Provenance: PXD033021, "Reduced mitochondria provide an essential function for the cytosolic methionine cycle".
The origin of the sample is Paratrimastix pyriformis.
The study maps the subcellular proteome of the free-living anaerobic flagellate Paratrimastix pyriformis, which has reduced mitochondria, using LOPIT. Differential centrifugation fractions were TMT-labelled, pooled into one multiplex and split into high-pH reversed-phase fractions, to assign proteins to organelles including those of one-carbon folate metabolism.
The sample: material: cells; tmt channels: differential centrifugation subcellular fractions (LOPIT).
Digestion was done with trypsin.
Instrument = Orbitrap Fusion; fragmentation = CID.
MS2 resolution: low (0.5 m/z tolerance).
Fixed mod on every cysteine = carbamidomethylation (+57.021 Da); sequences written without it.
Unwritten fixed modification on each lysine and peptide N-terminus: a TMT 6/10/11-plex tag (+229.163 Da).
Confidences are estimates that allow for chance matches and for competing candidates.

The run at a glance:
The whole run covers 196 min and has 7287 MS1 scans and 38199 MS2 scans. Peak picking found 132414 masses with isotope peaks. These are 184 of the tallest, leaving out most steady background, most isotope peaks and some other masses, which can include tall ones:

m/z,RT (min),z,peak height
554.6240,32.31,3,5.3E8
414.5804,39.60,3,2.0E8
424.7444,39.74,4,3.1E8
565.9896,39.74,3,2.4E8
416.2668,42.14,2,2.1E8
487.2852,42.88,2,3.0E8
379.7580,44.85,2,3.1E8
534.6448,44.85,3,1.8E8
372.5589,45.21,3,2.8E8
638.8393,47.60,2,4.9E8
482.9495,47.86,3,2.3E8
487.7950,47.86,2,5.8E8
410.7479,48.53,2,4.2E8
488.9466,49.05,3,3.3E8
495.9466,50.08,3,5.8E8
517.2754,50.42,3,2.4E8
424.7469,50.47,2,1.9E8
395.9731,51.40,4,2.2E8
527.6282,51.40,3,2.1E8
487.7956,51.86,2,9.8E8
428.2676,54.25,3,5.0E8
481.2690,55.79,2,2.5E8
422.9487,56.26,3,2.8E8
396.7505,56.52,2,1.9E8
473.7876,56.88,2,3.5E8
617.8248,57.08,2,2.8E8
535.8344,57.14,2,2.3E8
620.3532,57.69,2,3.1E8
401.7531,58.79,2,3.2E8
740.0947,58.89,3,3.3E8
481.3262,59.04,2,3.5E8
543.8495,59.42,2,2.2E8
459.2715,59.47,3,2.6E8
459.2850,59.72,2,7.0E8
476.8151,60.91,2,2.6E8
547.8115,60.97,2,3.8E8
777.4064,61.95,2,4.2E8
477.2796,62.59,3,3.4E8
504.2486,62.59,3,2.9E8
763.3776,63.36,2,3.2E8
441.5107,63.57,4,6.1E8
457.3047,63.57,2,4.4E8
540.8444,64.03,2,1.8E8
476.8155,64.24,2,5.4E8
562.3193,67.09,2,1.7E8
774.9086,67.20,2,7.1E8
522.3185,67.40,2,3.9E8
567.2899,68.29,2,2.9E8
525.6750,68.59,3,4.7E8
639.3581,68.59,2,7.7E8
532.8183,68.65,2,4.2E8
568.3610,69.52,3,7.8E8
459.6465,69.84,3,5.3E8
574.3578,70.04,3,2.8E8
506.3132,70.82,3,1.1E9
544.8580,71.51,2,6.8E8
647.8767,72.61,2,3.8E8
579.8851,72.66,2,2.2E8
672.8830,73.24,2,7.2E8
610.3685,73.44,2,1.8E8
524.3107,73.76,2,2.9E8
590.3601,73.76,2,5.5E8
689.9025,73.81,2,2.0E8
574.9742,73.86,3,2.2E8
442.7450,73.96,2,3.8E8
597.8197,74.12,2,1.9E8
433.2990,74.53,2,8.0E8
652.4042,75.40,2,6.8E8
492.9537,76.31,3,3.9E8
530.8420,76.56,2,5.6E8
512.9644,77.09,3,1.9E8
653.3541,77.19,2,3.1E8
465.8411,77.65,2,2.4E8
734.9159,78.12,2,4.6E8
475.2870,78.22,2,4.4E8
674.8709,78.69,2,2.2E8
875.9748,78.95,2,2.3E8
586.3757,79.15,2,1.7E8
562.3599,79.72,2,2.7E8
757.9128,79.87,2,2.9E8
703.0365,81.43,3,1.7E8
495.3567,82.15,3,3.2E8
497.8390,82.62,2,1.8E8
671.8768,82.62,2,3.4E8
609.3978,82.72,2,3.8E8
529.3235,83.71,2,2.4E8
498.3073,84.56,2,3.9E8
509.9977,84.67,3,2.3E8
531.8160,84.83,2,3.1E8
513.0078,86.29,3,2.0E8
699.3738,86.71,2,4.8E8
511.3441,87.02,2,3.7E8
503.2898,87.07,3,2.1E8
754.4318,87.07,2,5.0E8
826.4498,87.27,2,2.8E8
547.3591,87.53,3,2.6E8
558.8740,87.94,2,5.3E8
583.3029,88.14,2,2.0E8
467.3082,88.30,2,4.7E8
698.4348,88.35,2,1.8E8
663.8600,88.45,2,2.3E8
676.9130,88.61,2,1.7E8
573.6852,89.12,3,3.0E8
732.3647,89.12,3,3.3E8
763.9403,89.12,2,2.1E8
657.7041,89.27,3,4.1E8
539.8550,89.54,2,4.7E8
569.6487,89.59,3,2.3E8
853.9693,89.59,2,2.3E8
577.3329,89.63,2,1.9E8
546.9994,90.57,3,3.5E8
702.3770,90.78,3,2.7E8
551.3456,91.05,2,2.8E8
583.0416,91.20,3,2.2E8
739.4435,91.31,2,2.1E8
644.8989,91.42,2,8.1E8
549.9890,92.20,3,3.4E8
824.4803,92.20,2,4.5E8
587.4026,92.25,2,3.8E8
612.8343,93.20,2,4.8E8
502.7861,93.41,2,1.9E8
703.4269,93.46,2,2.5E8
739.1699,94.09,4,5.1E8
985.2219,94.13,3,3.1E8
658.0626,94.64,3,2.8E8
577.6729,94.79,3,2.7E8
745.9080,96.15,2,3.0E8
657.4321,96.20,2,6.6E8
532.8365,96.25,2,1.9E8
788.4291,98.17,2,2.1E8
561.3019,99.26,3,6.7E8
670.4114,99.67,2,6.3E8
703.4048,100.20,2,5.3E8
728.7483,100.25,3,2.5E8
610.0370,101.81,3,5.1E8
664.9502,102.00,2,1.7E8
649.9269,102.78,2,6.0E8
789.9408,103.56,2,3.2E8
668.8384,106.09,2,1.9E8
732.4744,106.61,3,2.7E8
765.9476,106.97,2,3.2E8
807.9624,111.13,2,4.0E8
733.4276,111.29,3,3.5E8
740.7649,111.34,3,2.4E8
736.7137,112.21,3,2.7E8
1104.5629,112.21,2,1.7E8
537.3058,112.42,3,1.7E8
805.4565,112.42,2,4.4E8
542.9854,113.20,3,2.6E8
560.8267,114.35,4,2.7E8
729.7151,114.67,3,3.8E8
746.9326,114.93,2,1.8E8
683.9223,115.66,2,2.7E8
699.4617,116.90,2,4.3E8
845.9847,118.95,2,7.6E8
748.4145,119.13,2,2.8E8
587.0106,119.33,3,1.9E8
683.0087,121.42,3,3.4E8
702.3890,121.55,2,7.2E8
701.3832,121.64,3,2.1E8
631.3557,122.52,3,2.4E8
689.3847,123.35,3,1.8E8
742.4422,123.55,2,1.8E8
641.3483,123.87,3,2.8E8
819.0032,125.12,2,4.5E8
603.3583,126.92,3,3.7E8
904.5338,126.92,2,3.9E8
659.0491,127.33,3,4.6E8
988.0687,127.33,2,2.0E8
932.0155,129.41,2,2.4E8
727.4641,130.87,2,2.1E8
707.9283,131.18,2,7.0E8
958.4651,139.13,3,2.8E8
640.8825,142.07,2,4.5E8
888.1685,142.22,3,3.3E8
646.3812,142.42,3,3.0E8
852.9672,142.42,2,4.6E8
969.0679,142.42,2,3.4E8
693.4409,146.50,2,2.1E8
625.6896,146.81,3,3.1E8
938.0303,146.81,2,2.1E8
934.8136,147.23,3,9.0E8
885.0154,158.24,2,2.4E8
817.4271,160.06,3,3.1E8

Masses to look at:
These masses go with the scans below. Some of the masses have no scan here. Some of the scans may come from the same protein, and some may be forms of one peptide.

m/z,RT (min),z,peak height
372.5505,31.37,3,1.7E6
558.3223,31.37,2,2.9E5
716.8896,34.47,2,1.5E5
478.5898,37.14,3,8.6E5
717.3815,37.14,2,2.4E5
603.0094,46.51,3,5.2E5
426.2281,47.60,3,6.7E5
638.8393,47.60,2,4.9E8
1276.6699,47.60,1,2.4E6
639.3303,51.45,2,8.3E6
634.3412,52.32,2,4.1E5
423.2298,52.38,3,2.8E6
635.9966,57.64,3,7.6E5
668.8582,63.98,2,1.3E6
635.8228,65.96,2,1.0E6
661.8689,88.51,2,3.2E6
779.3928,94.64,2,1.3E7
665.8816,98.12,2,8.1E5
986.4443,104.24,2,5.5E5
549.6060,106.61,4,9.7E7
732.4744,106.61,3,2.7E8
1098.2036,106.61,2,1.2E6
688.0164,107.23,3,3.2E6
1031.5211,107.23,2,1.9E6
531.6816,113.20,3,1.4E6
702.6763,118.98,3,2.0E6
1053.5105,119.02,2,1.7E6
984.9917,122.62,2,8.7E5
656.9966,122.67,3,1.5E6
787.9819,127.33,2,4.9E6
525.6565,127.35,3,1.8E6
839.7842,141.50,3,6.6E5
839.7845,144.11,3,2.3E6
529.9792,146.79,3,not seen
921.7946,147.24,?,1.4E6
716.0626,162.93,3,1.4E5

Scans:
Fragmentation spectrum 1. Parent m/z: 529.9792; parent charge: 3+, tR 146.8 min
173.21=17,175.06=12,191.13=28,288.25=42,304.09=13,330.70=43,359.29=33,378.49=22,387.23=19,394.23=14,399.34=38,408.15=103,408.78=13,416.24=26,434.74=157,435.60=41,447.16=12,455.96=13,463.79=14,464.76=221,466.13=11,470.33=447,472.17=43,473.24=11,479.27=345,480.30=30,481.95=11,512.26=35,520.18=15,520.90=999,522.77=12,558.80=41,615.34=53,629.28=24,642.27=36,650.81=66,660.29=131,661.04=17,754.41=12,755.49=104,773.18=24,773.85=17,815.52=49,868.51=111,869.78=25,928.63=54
Rank 1: ALNTWIMGIALR
Probability: 0.90
Other contenders: none
Protein: Phytoene dehydrogenase (PAPYR_5236, A0ABQ8UIA1)
Fragment ions: y2 = 288.25, y6(2+) = 330.70, y3 = 359.29, b5(2+) = 408.15, b6(2+) = 464.76, b8(2+) = 558.80, b9(2+) = 615.34, b4 = 629.28, b10(2+) = 650.81, y6 = 660.29, b5 = 815.52, b6 = 928.63

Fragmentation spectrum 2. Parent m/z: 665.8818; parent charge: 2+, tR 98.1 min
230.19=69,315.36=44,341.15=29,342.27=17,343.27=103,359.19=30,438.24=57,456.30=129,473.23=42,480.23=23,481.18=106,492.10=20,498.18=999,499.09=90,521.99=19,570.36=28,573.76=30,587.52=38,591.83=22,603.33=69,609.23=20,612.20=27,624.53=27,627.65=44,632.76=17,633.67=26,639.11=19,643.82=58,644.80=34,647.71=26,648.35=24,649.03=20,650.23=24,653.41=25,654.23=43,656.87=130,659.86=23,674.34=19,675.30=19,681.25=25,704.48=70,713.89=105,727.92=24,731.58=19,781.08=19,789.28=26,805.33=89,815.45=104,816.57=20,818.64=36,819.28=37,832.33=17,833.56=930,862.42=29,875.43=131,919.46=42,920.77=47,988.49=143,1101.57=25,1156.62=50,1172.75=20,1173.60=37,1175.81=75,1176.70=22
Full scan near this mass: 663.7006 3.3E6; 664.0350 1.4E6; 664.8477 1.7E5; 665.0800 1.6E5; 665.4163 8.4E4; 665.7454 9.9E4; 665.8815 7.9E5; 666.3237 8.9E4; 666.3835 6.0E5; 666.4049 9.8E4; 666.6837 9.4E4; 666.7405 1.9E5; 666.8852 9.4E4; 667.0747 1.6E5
Rank 1: LIFTEPPER
Probability: 0.99
Other contenders: none
Protein: Tubulin gamma chain (PAPYR_7514, A0ABQ8UFI4)
Fragment ions: a1 = 315.36, b1 = 343.27, b2 = 456.30, y4-H2O = 480.23, y4-NH3 = 481.18, y4 = 498.18, y4 iso1 = 499.09, b3 = 603.33, y5-H2O = 609.23, p-H2O(2+) = 656.87, b4 = 704.48, b5-H2O = 815.45, b5-H2O iso1 = 816.57, b5 = 833.56, y7 = 875.43, y8 = 988.49, b8 = 1156.62

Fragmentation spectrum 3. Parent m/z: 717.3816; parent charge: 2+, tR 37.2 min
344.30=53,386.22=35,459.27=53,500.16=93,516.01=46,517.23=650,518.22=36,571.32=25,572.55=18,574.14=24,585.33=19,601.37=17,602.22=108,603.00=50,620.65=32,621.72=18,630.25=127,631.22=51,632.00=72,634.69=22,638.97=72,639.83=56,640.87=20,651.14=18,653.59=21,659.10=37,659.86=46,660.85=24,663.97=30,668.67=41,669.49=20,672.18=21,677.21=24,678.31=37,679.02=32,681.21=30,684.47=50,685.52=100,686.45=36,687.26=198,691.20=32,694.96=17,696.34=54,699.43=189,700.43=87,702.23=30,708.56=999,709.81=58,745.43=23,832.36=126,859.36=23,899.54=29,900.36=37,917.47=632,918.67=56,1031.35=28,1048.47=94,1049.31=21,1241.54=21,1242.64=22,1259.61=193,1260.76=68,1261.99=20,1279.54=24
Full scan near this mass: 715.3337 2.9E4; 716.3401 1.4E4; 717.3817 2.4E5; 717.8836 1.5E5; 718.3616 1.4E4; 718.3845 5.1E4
Rank 1: RSESLDNVQ(+0.98)R
Probability: 0.95
Other contenders: none
Protein: 60S ribosomal protein L13 (PAPYR_9281, A0ABQ8UEC2)
Fragment ions: b1 = 386.22, y4-NH3 = 500.16, y4 = 517.23, y4 iso1 = 518.22, b3-NH3 = 585.33, b3 = 602.22, b9(2+) = 630.25, p-H2O(2+) = 708.56, y6 = 745.43, y7 = 832.36, b6-NH3 = 900.36, b6 = 917.47, y9 = 1048.47, y9 iso1 = 1049.31, b9-H2O = 1241.54, b9-NH3 = 1242.64, b9 = 1259.61, b9 iso1 = 1260.76

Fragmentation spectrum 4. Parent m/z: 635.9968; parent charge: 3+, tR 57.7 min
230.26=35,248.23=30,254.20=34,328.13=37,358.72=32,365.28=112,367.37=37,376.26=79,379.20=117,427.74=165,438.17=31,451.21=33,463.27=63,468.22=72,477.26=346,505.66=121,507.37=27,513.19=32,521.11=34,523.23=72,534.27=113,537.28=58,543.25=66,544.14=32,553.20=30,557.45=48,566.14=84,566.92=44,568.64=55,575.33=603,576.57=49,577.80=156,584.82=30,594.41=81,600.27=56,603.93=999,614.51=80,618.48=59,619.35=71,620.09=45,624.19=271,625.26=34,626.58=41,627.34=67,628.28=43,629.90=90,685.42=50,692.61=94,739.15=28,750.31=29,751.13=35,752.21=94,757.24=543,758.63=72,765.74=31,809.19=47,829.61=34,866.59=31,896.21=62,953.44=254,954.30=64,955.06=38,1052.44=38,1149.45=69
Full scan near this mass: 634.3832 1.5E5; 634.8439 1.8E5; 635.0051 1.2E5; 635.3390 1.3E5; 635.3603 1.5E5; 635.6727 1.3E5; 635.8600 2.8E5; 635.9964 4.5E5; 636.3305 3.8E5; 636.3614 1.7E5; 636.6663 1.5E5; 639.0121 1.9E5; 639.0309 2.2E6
Rank 1: HAVGYPVGGSQTFSNR
Probability: 0.99
Other contenders: none
Protein: Phytoene dehydrogenase (PAPYR_5236, A0ABQ8UIA1)
Fragment ions: b5(2+) = 379.20, b6(2+) = 427.74, b2 = 438.17, y9(2+) or b7(2+) = 477.26, b8(2+) = 505.66, y4 = 523.23, b9(2+) = 534.27, b3 = 537.28, y11-H2O(2+) or a4 = 566.14, y11(2+) = 575.33, b10(2+) = 577.80, b4 = 594.41, y5 = 624.19, y5 iso1 = 625.26, p-H2O(3+) = 629.90, y13(2+) = 685.42, b12(2+) = 692.61, y6 = 752.21, b5 = 757.24, b15(2+) = 866.59, y8 = 896.21, b7 or y9 = 953.44, y10 = 1052.44, y11 = 1149.45

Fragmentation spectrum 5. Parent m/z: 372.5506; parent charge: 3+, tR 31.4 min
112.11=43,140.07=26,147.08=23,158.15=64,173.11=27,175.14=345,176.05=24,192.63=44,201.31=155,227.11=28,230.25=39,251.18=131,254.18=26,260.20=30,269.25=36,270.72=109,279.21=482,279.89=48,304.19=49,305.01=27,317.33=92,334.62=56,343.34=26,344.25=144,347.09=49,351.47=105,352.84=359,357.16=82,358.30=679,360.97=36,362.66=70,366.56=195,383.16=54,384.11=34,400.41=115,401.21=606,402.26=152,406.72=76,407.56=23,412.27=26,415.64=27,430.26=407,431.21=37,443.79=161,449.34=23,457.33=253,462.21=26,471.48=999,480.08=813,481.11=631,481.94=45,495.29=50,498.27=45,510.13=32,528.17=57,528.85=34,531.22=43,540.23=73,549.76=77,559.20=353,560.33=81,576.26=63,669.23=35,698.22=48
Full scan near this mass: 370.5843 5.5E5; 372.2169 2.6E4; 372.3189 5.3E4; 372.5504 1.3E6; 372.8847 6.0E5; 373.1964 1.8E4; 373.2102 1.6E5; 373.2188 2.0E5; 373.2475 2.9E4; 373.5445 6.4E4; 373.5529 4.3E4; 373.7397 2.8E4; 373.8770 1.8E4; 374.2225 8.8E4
Rank 1: SIERPER
Probability: 0.95
Other contenders: none
Protein: Nucleolar complex protein 4 (PAPYR_1605, A0ABQ8URZ4)
Fragment ions: y1 = 175.14, y3(2+) = 201.31, y4(2+) = 279.21, y2 = 304.19, b1 = 317.33, b4(2+) = 358.30, p-H2O(3+) = 366.56, y3-H2O = 383.16, y6(2+) = 400.41, y3 = 401.21, b5(2+) = 406.72, b2-H2O = 412.27, b2 = 430.26, b2 iso1 = 431.21, b6(2+) = 471.48, b3 = 559.20, b3 iso1 = 560.33

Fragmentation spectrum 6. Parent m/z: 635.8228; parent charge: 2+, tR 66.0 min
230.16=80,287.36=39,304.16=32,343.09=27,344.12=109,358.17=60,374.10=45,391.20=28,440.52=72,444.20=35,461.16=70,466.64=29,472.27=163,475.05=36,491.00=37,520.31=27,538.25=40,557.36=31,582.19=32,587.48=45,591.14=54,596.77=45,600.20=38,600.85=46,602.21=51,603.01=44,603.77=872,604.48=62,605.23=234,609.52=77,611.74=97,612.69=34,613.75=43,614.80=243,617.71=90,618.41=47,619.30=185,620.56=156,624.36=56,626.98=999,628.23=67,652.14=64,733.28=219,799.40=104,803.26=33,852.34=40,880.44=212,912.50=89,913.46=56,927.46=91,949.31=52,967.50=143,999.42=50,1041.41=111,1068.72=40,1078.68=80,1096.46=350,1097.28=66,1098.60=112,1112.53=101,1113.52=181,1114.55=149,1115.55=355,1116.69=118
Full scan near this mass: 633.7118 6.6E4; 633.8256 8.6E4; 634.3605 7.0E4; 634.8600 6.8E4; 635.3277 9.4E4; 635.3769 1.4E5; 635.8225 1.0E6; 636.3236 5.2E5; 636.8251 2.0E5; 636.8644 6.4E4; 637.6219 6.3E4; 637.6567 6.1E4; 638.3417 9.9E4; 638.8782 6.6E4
Rank 1: NQFNFSER
Probability: 0.99
Other contenders: none
Protein: Tubulin gamma chain (PAPYR_7514, A0ABQ8UFI4)
Fragment ions: y2 = 304.16, b1 = 344.12, y3-NH3 = 374.10, y3 = 391.20, a2 = 444.20, b2 = 472.27, y4-H2O = 520.31, y4 = 538.25, b3-NH3 = 602.21, b3 = 619.30, p-H2O(2+) = 626.98, b4 = 733.28, y6 = 799.40, b5 = 880.44, y7 = 927.46, b6 = 967.50, b7 = 1096.46, b7 iso1 = 1097.28

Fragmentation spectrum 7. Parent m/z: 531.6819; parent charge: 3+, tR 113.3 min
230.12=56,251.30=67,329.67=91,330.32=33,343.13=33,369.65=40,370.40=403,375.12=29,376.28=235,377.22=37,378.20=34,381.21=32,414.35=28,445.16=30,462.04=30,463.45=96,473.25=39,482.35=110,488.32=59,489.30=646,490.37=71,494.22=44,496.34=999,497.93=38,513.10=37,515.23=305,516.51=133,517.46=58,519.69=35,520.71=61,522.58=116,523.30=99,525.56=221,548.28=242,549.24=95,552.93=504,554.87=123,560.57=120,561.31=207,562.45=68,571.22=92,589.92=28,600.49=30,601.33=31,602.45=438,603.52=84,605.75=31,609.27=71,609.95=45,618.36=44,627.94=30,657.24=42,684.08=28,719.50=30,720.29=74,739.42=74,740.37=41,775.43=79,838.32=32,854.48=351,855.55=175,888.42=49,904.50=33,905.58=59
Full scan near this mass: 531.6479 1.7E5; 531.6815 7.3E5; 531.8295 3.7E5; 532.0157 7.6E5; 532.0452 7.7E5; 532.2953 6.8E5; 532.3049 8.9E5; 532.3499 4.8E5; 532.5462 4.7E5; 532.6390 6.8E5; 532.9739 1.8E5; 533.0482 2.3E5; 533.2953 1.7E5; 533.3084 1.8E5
Rank 1: AIFPPVHLLK
Probability: 0.99
Other contenders: none
Protein: Nucleolar complex protein 4 (PAPYR_1605, A0ABQ8URZ4)
Fragment ions: b4(2+) = 329.67, y4(2+) = 370.40, y1 = 376.28, y1 iso1 = 377.22, b2 = 414.35, y2 = 489.30, y2 iso1 = 490.37, b7(2+) = 496.34, p-H2O(3+) = 525.56, b8(2+) = 552.93, b3 = 561.31, b3 iso1 = 562.45, y3 = 602.45, y3 iso1 = 603.52, y4 = 739.42, y4 iso1 = 740.37, b6 = 854.48, b6 iso1 = 855.55

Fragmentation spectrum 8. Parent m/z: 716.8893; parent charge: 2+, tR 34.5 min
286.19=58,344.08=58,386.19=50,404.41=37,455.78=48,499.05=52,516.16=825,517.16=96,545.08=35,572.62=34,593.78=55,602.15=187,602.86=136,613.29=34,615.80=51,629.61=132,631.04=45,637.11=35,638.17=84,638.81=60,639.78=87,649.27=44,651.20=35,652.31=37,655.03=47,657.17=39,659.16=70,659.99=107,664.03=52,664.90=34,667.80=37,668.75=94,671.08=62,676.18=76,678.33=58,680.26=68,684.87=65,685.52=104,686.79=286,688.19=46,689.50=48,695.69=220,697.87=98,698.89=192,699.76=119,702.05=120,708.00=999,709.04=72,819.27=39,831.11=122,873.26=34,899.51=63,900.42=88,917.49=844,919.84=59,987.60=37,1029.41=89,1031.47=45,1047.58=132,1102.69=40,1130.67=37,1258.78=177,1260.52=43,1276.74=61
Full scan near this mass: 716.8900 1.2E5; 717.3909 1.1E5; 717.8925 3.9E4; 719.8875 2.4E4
Compared with scan 3, the neutral mass is about 0.98 Da lighter. Recurring here: that scan's b1, b3 and b6.
Rank 1: RSESLDNVQR
Probability: 0.99
Other contenders: none
Protein: 60S ribosomal protein L13 (PAPYR_9281, A0ABQ8UEC2)
Fragment ions: y2-NH3 = 286.19, b1 = 386.19, y4 = 516.16, y4 iso1 = 517.16, b3 = 602.15, y5-H2O = 613.29, b4 = 689.50, p-H2O(2+) = 708.00, y7 = 831.11, b6-H2O = 899.51, b6-NH3 = 900.42, b6 = 917.49, y9-H2O = 1029.41, b7 = 1031.47, y9 = 1047.58, b8 = 1130.67, b9 = 1258.78

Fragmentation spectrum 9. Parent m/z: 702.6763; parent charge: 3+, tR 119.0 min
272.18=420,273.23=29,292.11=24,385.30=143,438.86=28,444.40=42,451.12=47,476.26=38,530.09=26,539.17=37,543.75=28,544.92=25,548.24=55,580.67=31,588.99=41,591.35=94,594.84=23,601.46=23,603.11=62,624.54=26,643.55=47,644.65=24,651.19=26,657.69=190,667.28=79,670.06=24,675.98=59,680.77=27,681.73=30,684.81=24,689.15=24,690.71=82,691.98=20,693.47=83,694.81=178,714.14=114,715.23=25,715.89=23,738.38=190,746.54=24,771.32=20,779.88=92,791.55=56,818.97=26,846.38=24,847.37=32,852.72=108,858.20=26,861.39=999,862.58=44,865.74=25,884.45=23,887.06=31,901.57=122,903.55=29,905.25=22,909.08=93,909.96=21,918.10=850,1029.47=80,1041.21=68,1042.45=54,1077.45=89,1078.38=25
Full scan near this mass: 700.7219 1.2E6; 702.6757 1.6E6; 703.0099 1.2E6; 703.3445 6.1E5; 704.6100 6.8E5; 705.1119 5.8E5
Rank 1: DVFFYQGDNDQYIPR
Probability: 0.99
Other contenders: none
Protein: Tubulin gamma chain (PAPYR_7514, A0ABQ8UFI4)
Fragment ions: y2 = 272.18, y3 = 385.30, b7(2+) = 543.75, y4 = 548.24, b3 = 591.35, y11(2+) = 684.81, b10(2+) = 715.89, b4 = 738.38, b11(2+) = 779.88, y6 = 791.55, b12(2+) = 861.39, b5 = 901.57, b13-H2O(2+) = 909.08, b13(2+) = 918.10, b6 = 1029.47, y9 = 1077.45, y9 iso1 = 1078.38

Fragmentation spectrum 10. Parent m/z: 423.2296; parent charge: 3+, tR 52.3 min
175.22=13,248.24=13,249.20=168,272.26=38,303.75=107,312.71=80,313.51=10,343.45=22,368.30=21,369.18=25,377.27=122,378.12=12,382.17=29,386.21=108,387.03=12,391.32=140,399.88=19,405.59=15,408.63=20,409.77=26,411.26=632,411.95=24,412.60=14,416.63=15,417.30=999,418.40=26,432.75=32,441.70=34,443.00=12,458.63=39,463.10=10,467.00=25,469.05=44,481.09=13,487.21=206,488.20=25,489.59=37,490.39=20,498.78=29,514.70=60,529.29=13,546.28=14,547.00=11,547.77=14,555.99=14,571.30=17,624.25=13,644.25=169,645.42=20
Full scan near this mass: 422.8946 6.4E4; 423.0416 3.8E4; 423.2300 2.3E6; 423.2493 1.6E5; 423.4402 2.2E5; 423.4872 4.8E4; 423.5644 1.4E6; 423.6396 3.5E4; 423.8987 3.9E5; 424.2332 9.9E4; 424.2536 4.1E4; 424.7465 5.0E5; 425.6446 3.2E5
Rank 1: LWDHTNPR
Probability: 0.99
Other contenders: none
Protein: Tubulin gamma chain (PAPYR_7514, A0ABQ8UFI4)
Fragment ions: y2 = 272.26, y5-H2O(2+) or y7-NH3(3+) = 303.75, y5(2+) = 312.71, y3-NH3 = 369.18, y3 = 386.21, y3 iso1 = 387.03, b4(2+) = 391.32, p-H2O(3+) = 417.30, b5(2+) = 441.70, y4 = 487.21, y4 iso1 = 488.20, b6(2+) = 498.78, b3 = 644.25, b3 iso1 = 645.42

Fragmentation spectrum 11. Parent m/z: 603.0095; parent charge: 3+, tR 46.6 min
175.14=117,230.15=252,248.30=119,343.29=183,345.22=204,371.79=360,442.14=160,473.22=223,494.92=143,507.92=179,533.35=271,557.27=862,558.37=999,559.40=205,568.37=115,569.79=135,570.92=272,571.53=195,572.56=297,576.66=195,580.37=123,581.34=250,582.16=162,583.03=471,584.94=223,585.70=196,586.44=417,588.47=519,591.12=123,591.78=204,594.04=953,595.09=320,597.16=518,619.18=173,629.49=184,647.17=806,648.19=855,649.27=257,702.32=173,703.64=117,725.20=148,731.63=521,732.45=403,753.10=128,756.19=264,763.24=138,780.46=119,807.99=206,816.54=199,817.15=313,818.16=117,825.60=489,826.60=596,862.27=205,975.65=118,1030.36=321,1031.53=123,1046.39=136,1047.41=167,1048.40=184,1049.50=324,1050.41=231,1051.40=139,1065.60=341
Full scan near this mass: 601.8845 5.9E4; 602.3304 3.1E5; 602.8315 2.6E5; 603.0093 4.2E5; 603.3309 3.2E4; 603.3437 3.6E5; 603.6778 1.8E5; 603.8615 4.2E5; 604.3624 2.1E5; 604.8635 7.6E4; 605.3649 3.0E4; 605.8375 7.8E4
Rank 1: DGALRPLVHSQTQR
Probability: 0.99
Other contenders: none
Protein: 60S ribosomal protein L13 (PAPYR_9281, A0ABQ8UEC2)
Fragment ions: y1 = 175.14, b1 = 345.22, b5(2+) = 371.79, b3 = 473.22, y9(2+) = 533.35, b4-H2O = 568.37, b4 = 586.44, p-H2O(3+) = 597.16, y5 = 619.18, b10-H2O(2+) = 629.49, b11(2+) = 702.32, y12(2+) = 703.64, b12(2+) = 753.10, b13-H2O(2+) = 807.99, b13(2+) = 817.15, y9 = 1065.60

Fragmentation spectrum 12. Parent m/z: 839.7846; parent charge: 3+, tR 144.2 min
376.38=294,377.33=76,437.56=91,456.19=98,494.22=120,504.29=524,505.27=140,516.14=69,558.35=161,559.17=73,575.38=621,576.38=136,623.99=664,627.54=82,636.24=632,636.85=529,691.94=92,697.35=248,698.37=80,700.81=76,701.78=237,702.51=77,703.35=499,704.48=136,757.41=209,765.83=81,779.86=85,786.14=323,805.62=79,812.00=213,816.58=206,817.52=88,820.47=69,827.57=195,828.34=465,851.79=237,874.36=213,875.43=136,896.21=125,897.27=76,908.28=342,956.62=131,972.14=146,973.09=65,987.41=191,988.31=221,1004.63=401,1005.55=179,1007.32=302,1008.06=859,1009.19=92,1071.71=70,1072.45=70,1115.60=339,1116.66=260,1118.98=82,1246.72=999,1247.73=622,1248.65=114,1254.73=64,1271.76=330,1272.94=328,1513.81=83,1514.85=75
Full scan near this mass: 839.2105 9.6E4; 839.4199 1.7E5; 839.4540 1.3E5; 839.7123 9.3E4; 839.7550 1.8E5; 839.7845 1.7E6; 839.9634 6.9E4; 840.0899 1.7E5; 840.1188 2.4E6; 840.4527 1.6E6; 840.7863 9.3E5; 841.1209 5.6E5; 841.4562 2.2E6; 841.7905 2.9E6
Rank 1: ASQN(+0.98)GWIQMPGLGMLQAQK
Probability: 0.90
Other contenders: ASQ(+0.98)NGWIQMPGLGMLQAQK (0.05)
Protein: Phytoene dehydrogenase (PAPYR_5236, A0ABQ8UIA1)
Fragment ions, assuming the first: y1 = 376.38, y1 iso1 = 377.33, y2 = 504.29, y2 iso1 = 505.27, b3 = 516.14, y3-NH3 or b8(2+) = 558.35, y3 = 575.38, y3 iso1 = 576.38, b9(2+) = 623.99, y10(2+) = 636.24, b11-H2O(2+) = 691.94, b11(2+) = 700.81, y11(2+) = 701.78, y4 = 703.35, y4 iso1 = 704.48, y12(2+) = 765.83, b13(2+) = 786.14, y5 = 816.58, y5 iso1 = 817.52, b14(2+) = 851.79, b6 = 874.36, b6 iso1 = 875.43, b15(2+) = 908.28, b16(2+) = 972.14, b7 = 987.41, y7 = 1004.63, y7 iso1 = 1005.55, b17(2+) = 1007.32, b18(2+) = 1071.71, b8 = 1115.60, b8 iso1 = 1116.66, b9 = 1246.72, b9 iso1 = 1247.73, y10-NH3 = 1254.73, y10 = 1271.76, y10 iso1 = 1272.94, b12 = 1513.81, b12 iso1 = 1514.85

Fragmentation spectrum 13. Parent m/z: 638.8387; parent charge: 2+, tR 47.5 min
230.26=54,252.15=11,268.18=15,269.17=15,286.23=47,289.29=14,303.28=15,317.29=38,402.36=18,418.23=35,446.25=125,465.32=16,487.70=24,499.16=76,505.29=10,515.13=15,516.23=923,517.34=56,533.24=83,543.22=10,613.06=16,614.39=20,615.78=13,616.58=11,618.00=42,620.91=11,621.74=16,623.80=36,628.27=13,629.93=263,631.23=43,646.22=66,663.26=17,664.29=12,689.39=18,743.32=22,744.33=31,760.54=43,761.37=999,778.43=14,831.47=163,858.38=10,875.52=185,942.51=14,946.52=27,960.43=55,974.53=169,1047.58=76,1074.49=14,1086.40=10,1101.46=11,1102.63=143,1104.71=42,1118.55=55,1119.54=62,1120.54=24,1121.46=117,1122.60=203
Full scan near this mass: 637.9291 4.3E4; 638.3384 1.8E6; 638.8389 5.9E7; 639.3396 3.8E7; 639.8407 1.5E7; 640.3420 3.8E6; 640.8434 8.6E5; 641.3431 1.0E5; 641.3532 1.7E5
Compared with scan 8, this peptide measures about 156.10 Da lighter. Shared peaks include that scan's y4 and y7. Moved by the same mass: scan 8's b3 to 446.25 (b2 here), b4 to 533.24 (b3 here), b6 to 761.37 (b5 here), b7 to 875.52 (b6 here), b8 to 974.53 (b7 here).
Rank 1: SESLDNVQR
Probability: 0.99
Other contenders: none
Protein: 60S ribosomal protein L13 (PAPYR_9281, A0ABQ8UEC2)
Fragment ions: y2-NH3 = 286.23, b1 = 317.29, a2 = 418.23, b2 = 446.25, y4-NH3 = 499.16, y4 = 516.23, y4 iso1 = 517.34, b3 = 533.24, p-H2O(2+) = 629.93, y5 = 631.23, b4 = 646.22, b5-H2O = 743.32, b5 = 761.37, y7 = 831.47, b6 = 875.52, a7 = 946.52, y8 = 960.43, b7 = 974.53, b8 = 1102.63

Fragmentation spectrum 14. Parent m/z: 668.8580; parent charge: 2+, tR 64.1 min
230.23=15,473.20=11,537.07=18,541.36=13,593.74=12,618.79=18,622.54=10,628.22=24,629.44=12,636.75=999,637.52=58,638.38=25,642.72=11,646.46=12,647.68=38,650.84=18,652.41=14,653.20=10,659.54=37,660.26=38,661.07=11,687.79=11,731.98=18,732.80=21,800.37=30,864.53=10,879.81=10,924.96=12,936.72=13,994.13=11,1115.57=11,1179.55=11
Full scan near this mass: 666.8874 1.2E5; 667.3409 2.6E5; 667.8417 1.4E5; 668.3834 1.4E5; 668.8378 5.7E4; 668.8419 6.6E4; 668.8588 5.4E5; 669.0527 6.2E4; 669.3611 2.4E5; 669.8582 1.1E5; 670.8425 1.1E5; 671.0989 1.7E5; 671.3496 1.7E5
Rank 1: INTIESAGM(+15.99)R
Probability: 0.60
Other contenders: anything else (0.40)
Protein: Phytoene dehydrogenase (PAPYR_5236, A0ABQ8UIA1), if the peptide is right
Fragment ions: p-H2O(2+) = 659.54, b5 = 800.37

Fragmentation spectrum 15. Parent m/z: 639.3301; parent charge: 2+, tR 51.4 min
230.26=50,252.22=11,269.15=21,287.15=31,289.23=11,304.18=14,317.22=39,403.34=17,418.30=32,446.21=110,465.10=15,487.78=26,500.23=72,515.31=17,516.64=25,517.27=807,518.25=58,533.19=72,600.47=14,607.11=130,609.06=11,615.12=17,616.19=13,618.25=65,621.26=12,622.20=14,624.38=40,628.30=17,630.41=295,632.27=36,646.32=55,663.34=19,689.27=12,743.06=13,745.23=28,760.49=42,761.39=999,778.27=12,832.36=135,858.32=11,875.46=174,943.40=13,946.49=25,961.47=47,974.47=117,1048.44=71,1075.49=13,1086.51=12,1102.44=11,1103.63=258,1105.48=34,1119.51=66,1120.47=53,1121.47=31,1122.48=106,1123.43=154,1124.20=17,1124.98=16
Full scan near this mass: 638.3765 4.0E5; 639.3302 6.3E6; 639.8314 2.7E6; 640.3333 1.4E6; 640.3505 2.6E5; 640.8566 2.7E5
Compared with scan 13, this peptide measures about 0.98 Da heavier. The peaks in common include that scan's b1, b2, b3, b4, b5, b6 and b7.
Rank 1: SESLDNVQ(+0.98)R
Probability: 0.99
Other contenders: none
Protein: 60S ribosomal protein L13 (PAPYR_9281, A0ABQ8UEC2)
Fragment ions: y2-NH3 = 287.15, y2 = 304.18, b1 = 317.22, a2 = 418.30, b2 = 446.21, y4-NH3 = 500.23, y4 = 517.27, y4 iso1 = 518.25, b3 = 533.19, p-H2O(2+) = 630.41, y5 = 632.27, b4 = 646.32, y6 = 745.23, b5 = 761.39, y7 = 832.36, b6 = 875.46, a7 = 946.49, y8 = 961.47, b7 = 974.47, b8 = 1103.63

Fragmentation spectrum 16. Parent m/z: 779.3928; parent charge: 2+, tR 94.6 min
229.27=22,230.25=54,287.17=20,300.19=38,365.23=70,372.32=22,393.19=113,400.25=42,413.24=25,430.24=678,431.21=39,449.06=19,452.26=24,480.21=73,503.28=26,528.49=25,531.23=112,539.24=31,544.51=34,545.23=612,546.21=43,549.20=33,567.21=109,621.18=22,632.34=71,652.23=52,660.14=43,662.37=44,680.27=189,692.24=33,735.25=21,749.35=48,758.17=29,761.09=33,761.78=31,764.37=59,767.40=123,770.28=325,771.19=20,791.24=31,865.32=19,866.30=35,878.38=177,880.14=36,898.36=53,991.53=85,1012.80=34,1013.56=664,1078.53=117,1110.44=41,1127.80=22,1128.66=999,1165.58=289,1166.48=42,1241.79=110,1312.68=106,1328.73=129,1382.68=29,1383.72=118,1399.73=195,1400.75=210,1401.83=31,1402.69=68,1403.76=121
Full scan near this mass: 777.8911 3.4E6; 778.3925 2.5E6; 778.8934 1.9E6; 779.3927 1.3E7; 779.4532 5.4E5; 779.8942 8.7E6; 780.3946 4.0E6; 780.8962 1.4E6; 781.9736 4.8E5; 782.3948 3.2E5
Rank 1: YSSLSMDDLAAR
Probability: 0.99
Other contenders: none
Protein: Phytoene dehydrogenase (PAPYR_5236, A0ABQ8UIA1)
Fragment ions: y2-NH3 = 229.27, y3-NH3 = 300.19, a1 = 365.23, b1 = 393.19, y4-NH3 = 413.24, y4 = 430.24, y4 iso1 = 431.21, a2 = 452.26, b2 = 480.21, a3 = 539.24, y5 = 545.23, y5 iso1 = 546.21, b3-H2O = 549.20, b3 = 567.21, b4-H2O = 662.37, b4 = 680.27, b5-H2O = 749.35, b5 = 767.40, p-H2O(2+) = 770.28, y7 = 791.24, y8 = 878.38, b6 = 898.36, y9 = 991.53, b7 = 1013.56, y10 = 1078.53, b8-H2O = 1110.44, b8 = 1128.66, y11 = 1165.58, y11 iso1 = 1166.48, b9 = 1241.79, b10 = 1312.68, b11 = 1383.72

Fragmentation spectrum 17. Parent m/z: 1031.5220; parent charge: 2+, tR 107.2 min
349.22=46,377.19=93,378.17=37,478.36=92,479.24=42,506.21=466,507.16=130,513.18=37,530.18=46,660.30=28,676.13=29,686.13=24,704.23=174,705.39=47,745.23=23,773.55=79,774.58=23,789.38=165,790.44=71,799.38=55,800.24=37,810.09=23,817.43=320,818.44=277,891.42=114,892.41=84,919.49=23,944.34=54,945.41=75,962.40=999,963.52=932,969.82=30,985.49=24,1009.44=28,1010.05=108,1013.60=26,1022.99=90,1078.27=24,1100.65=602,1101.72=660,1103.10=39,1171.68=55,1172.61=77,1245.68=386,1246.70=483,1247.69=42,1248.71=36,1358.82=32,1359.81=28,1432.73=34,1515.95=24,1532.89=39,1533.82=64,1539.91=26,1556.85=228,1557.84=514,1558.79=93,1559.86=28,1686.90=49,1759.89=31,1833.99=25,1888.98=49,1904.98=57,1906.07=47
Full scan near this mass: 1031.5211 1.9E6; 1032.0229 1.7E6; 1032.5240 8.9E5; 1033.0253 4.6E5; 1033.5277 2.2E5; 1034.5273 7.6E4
Rank 1: FEPTIPADAPYTPEER
Probability: 0.99
Other contenders: none
Protein: Phytoene dehydrogenase (PAPYR_5236, A0ABQ8UIA1)
Fragment ions: a1 = 349.22, b1 = 377.19, a2 = 478.36, b2 = 506.21, b2 iso1 = 507.16, y4-NH3 = 513.18, y4 = 530.18, b4 = 704.23, b4 iso1 = 705.39, a5 = 789.38, b5-H2O = 799.38, b5 = 817.43, y7 = 891.42, y7 iso1 = 892.41, y8-H2O = 944.34, y8-NH3 = 945.41, y8 = 962.40, b7 = 985.49, b8 = 1100.65, b9 = 1171.68, y11 = 1245.68, b12 = 1532.89, y14 = 1556.85

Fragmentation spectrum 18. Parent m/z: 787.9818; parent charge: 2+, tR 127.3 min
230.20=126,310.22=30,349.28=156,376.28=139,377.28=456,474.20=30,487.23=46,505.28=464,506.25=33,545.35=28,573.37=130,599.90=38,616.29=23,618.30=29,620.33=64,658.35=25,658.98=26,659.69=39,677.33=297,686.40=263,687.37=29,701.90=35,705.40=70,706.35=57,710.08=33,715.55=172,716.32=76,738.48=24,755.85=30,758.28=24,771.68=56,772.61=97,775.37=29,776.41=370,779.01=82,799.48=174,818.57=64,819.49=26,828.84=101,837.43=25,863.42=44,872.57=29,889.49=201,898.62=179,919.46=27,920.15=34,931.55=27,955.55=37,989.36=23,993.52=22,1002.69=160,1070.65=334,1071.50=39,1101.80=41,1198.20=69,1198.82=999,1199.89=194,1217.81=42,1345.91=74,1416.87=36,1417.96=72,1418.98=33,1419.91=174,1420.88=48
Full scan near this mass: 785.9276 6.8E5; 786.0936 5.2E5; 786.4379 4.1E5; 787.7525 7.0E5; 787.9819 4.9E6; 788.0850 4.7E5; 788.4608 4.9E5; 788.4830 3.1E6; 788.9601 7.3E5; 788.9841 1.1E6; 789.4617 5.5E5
Rank 1: FPVLIVGDEK
Probability: 0.99
Other contenders: none
Protein: Tubulin gamma chain (PAPYR_7514, A0ABQ8UFI4)
Fragment ions: a1 = 349.28, y1 = 376.28, b1 = 377.28, b2 = 474.20, y2-H2O = 487.23, y2 = 505.28, y2 iso1 = 506.25, a3 = 545.35, b3 = 573.37, y9(2+) = 599.90, y3 = 620.33, a4 = 658.35, y4 = 677.33, b4 = 686.40, b4 iso1 = 687.37, y5 = 776.41, p-H2O(2+) = 779.01, b5 = 799.48, y6-NH3 = 872.57, y6 = 889.49, b6 = 898.62, b7 = 955.55, y7 = 1002.69, b8 = 1070.65, b8 iso1 = 1071.50, y8 = 1101.80, y9 = 1198.82, y9 iso1 = 1199.89

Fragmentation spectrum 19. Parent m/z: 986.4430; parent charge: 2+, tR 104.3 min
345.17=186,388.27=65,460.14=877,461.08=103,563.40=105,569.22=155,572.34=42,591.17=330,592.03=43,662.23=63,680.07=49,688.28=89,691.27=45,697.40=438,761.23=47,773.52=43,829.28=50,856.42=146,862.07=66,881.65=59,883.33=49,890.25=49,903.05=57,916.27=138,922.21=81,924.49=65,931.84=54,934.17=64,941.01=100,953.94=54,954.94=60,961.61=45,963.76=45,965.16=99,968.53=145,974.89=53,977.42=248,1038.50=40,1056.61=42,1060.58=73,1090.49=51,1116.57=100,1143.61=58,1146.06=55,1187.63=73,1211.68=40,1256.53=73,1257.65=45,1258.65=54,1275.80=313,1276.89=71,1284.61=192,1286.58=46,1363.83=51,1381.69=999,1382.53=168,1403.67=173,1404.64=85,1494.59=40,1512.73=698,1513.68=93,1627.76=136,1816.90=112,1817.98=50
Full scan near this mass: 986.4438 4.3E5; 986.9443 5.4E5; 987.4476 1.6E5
Rank 1: DDMPPATVSMESFCR
Probability: 0.99
Other contenders: none
Protein: Nucleolar complex protein 4 (PAPYR_1605, A0ABQ8URZ4)
Fragment ions: b1 = 345.17, b2 = 460.14, b2 iso1 = 461.08, a3 = 563.40, y4 = 569.22, b3 = 591.17, b3 iso1 = 592.03, b4 = 688.28, y12(2+) = 691.27, y6 = 829.28, b6 = 856.42, y7 = 916.27, p-H2O(2+) = 977.42, b8-H2O = 1038.50, b8 = 1056.61, y9 = 1116.57, b9 = 1143.61, y10 = 1187.63, b10-H2O = 1256.53, b10-H2O iso1 = 1257.65, y11 = 1284.61, y12 = 1381.69, y12 iso1 = 1382.53, b11 = 1403.67, b11 iso1 = 1404.64, y13-H2O = 1494.59, y13 = 1512.73, y13 iso1 = 1513.68, y14 = 1627.76

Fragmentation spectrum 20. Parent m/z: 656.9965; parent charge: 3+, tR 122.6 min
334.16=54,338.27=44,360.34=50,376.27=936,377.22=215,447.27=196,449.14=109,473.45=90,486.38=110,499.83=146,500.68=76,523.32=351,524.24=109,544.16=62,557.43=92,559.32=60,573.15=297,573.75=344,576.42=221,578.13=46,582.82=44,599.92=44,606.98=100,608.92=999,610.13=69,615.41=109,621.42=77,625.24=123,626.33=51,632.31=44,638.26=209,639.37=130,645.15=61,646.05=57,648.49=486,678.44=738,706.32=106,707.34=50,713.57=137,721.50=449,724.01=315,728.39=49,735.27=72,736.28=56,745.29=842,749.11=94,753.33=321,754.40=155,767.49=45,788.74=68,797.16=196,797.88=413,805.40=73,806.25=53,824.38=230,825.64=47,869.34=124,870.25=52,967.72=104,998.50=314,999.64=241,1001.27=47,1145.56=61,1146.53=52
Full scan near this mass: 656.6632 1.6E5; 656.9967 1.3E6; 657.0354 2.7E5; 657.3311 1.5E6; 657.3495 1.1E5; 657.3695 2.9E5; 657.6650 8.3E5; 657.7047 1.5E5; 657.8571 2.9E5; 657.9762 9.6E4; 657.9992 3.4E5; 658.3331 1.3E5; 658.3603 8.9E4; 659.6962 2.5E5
Rank 1: QNSFYEFADDFK
Probability: 0.99
Other contenders: none
Protein: Tubulin gamma chain (PAPYR_7514, A0ABQ8UFI4)
Fragment ions: y1 = 376.27, y1 iso1 = 377.22, y6(2+) = 486.38, b6(2+) = 499.83, y2 = 523.32, y2 iso1 = 524.24, b3 = 559.32, b7(2+) = 573.75, b8-H2O(2+) = 599.92, b8(2+) = 608.92, y8(2+) = 632.31, y3 = 638.26, b4 = 706.32, b4 iso1 = 707.34, b10(2+) = 724.01, y4-H2O = 735.27, y10(2+) = 749.11, y4 = 753.33, y4 iso1 = 754.40, y5 = 824.38, b5 = 869.34, b5 iso1 = 870.25, b6 = 998.50, b6 iso1 = 999.64, b7 = 1145.56, b7 iso1 = 1146.53

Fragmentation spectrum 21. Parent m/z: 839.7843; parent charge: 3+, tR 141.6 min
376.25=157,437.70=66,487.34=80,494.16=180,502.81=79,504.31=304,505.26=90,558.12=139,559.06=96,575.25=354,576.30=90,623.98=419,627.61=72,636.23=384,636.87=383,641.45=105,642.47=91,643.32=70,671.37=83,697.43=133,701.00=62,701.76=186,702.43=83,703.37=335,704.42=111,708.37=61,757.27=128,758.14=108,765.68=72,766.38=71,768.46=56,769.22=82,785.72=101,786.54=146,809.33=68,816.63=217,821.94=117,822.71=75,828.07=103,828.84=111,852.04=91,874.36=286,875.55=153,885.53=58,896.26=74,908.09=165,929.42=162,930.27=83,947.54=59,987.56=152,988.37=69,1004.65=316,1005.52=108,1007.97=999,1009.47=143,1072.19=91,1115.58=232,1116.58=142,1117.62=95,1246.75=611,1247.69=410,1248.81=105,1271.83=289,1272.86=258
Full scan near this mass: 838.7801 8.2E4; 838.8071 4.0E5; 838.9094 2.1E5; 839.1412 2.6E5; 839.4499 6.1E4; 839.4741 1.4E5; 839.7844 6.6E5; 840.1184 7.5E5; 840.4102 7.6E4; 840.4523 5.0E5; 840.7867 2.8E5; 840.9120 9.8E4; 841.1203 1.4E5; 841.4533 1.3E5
The same precursor as scan 12, but 3 min earlier. Shared peaks include that scan's y2, y3, y4, y5, y7, y10, y10(2+) and y11(2+).
Rank 1: ASQN(+0.98)GWIQMPGLGMLQAQK
Probability: 0.85
Other contenders: ASQ(+0.98)NGWIQMPGLGMLQAQK (0.15)
Protein: Phytoene dehydrogenase (PAPYR_5236, A0ABQ8UIA1)
Fragment ions, assuming the first: y1 = 376.25, y2-NH3 = 487.34, y7(2+) = 502.81, y2 = 504.31, y2 iso1 = 505.26, y3 = 575.25, y3 iso1 = 576.30, b9(2+) = 623.98, y10(2+) = 636.23, b5-NH3 = 671.37, b11(2+) = 701.00, y11(2+) = 701.76, y4 = 703.37, y4 iso1 = 704.42, y12(2+) = 766.38, y5 = 816.63, b6 = 874.36, b6 iso1 = 875.55, b15(2+) = 908.09, y6 = 947.54, b7 = 987.56, b7 iso1 = 988.37, y7 = 1004.65, y7 iso1 = 1005.52, b17(2+) = 1007.97, b8 = 1115.58, b8 iso1 = 1116.58, b9 = 1246.75, b9 iso1 = 1247.69, y10 = 1271.83, y10 iso1 = 1272.86

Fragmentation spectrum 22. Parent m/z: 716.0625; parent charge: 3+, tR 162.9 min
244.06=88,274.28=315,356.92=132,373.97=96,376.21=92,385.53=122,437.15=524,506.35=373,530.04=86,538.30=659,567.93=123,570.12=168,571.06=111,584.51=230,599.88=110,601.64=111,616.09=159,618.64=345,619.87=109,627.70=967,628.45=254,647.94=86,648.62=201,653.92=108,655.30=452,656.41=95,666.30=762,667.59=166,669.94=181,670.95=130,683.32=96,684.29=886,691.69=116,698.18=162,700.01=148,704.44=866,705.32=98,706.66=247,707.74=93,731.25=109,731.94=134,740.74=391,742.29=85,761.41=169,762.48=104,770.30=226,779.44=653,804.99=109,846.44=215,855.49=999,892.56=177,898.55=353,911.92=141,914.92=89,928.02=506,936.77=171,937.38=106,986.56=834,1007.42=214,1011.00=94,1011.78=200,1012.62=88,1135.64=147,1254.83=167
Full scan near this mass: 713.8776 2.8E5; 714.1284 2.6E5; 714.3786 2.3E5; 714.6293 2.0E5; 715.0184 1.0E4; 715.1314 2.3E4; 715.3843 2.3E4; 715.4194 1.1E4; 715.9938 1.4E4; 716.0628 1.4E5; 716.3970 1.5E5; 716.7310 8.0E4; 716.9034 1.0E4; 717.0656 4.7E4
Rank 1: GSPLADQLQDILQTYVR
Probability: 0.99
Other contenders: none
Protein: TBC1 domain family member 14 (PAPYR_9298, A0ABQ8U8R5)
Fragment ions: y2 = 274.28, y3 = 437.15, b8(2+) = 506.35, y4 = 538.30, b4 = 584.51, b10(2+) = 627.70, b5 = 655.30, b5 iso1 = 656.41, y5 = 666.30, b11(2+) = 684.29, b12-H2O(2+) = 731.94, b12(2+) = 740.74, y6-H2O = 761.41, y6-H2O iso1 = 762.48, b6 = 770.30, y6 = 779.44, b13(2+) = 804.99, b14-H2O(2+) = 846.44, b14(2+) = 855.49, y7 = 892.56, b7 = 898.55, b15-H2O(2+) = 928.02, b15(2+) = 937.38, b16(2+) = 986.56, y8 = 1007.42, y9 = 1135.64, b10 = 1254.83

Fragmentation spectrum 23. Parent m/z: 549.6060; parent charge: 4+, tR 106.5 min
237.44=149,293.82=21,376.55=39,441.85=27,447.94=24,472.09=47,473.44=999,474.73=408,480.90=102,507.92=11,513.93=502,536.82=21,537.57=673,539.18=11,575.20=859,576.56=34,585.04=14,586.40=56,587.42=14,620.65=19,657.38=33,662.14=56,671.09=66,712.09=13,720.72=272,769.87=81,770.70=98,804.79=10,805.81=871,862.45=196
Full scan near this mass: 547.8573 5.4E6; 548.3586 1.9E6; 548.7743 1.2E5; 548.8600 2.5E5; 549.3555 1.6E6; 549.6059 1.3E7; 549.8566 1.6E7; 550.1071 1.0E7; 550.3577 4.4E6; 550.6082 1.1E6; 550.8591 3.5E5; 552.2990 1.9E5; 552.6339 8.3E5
Rank 1: IIEKPEATVVALPK
Probability: 0.99
Other contenders: none
Protein: 60S ribosomal protein L13 (PAPYR_9281, A0ABQ8UEC2)
Fragment ions: y2(2+) = 237.44, y3(2+) = 293.82, y1 = 376.55, b4(2+) = 472.09, y2 = 473.44, y3 = 586.40, y3 iso1 = 587.42, y4 = 657.38, b8-H2O(2+) = 662.14, b8(2+) = 671.09, b9(2+) = 720.72, b10(2+) = 769.87, b11(2+) = 805.81, b12(2+) = 862.45

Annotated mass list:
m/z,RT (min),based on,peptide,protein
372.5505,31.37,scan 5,SIERPER,Nucleolar complex protein 4 (A0ABQ8URZ4)
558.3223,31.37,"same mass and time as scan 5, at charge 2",SIERPER,Nucleolar complex protein 4 (A0ABQ8URZ4)
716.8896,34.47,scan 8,RSESLDNVQR,60S ribosomal protein L13 (A0ABQ8UEC2)
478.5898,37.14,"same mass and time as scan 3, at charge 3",RSESLDNVQ(+0.98)R,60S ribosomal protein L13 (A0ABQ8UEC2)
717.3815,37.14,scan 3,RSESLDNVQ(+0.98)R,60S ribosomal protein L13 (A0ABQ8UEC2)
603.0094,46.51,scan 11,DGALRPLVHSQTQR,60S ribosomal protein L13 (A0ABQ8UEC2)
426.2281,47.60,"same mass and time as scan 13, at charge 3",SESLDNVQR,60S ribosomal protein L13 (A0ABQ8UEC2)
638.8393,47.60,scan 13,SESLDNVQR,60S ribosomal protein L13 (A0ABQ8UEC2)
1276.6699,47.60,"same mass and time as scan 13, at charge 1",SESLDNVQR,60S ribosomal protein L13 (A0ABQ8UEC2)
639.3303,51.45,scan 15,SESLDNVQ(+0.98)R,60S ribosomal protein L13 (A0ABQ8UEC2)
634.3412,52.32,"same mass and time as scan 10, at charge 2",LWDHTNPR,Tubulin gamma chain (A0ABQ8UFI4)
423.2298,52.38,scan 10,LWDHTNPR,Tubulin gamma chain (A0ABQ8UFI4)
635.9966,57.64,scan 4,HAVGYPVGGSQTFSNR,Phytoene dehydrogenase (A0ABQ8UIA1)
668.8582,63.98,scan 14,INTIESAGM(+15.99)R (uncertain),"Phytoene dehydrogenase (A0ABQ8UIA1), if the peptide is right"
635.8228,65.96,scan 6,NQFNFSER,Tubulin gamma chain (A0ABQ8UFI4)
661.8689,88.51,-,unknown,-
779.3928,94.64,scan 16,YSSLSMDDLAAR,Phytoene dehydrogenase (A0ABQ8UIA1)
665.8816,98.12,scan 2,LIFTEPPER,Tubulin gamma chain (A0ABQ8UFI4)
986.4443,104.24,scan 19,DDMPPATVSMESFCR,Nucleolar complex protein 4 (A0ABQ8URZ4)
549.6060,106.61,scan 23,IIEKPEATVVALPK,60S ribosomal protein L13 (A0ABQ8UEC2)
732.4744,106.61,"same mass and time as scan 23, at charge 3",IIEKPEATVVALPK,60S ribosomal protein L13 (A0ABQ8UEC2)
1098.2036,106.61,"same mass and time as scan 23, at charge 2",IIEKPEATVVALPK,60S ribosomal protein L13 (A0ABQ8UEC2)
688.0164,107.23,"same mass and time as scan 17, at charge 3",FEPTIPADAPYTPEER,Phytoene dehydrogenase (A0ABQ8UIA1)
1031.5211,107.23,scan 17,FEPTIPADAPYTPEER,Phytoene dehydrogenase (A0ABQ8UIA1)
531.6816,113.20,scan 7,AIFPPVHLLK,Nucleolar complex protein 4 (A0ABQ8URZ4)
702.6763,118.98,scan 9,DVFFYQGDNDQYIPR,Tubulin gamma chain (A0ABQ8UFI4)
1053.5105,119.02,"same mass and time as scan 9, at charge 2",DVFFYQGDNDQYIPR,Tubulin gamma chain (A0ABQ8UFI4)
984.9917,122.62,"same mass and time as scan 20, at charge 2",QNSFYEFADDFK,Tubulin gamma chain (A0ABQ8UFI4)
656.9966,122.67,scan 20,QNSFYEFADDFK,Tubulin gamma chain (A0ABQ8UFI4)
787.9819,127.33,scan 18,FPVLIVGDEK,Tubulin gamma chain (A0ABQ8UFI4)
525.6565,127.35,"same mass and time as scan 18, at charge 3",FPVLIVGDEK,Tubulin gamma chain (A0ABQ8UFI4)
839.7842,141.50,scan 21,ASQN(+0.98)GWIQMPGLGMLQAQK (site uncertain),Phytoene dehydrogenase (A0ABQ8UIA1)
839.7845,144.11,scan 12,ASQN(+0.98)GWIQMPGLGMLQAQK (site uncertain),Phytoene dehydrogenase (A0ABQ8UIA1)
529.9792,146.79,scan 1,ALNTWIMGIALR,Phytoene dehydrogenase (A0ABQ8UIA1)
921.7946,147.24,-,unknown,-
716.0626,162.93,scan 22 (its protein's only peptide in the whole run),GSPLADQLQDILQTYVR,TBC1 domain family member 14 (A0ABQ8U8R5) (rests on one peptide)

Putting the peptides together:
- Scans 1, 4, 12, 16, 17 and 21: 5 peptides of Phytoene dehydrogenase (PAPYR_5236, A0ABQ8UIA1). These scans cover residues 91-106, 147-158, 193-204, 267-282 and 576-594 of its 662 residues. Scan 14 may belong here too.
- Scans 2, 6, 9, 10, 18 and 20: 6 peptides of Tubulin gamma chain (PAPYR_7514, A0ABQ8UFI4). These scans cover residues 49-63, 633-640, 653-661, 755-766, 1177-1184 and 1251-1260 of its 1318 residues.
- Scans 3, 8, 11, 13, 15 and 23: 4 peptides of 60S ribosomal protein L13 (PAPYR_9281, A0ABQ8UEC2). These scans cover residues 51-64, 102-111 and 119-132 of its 150 residues.
- Scans 5, 7 and 19: 3 peptides of Nucleolar complex protein 4 (PAPYR_1605, A0ABQ8URZ4). These scans cover residues 122-136, 147-153 and 483-492 of its 531 residues.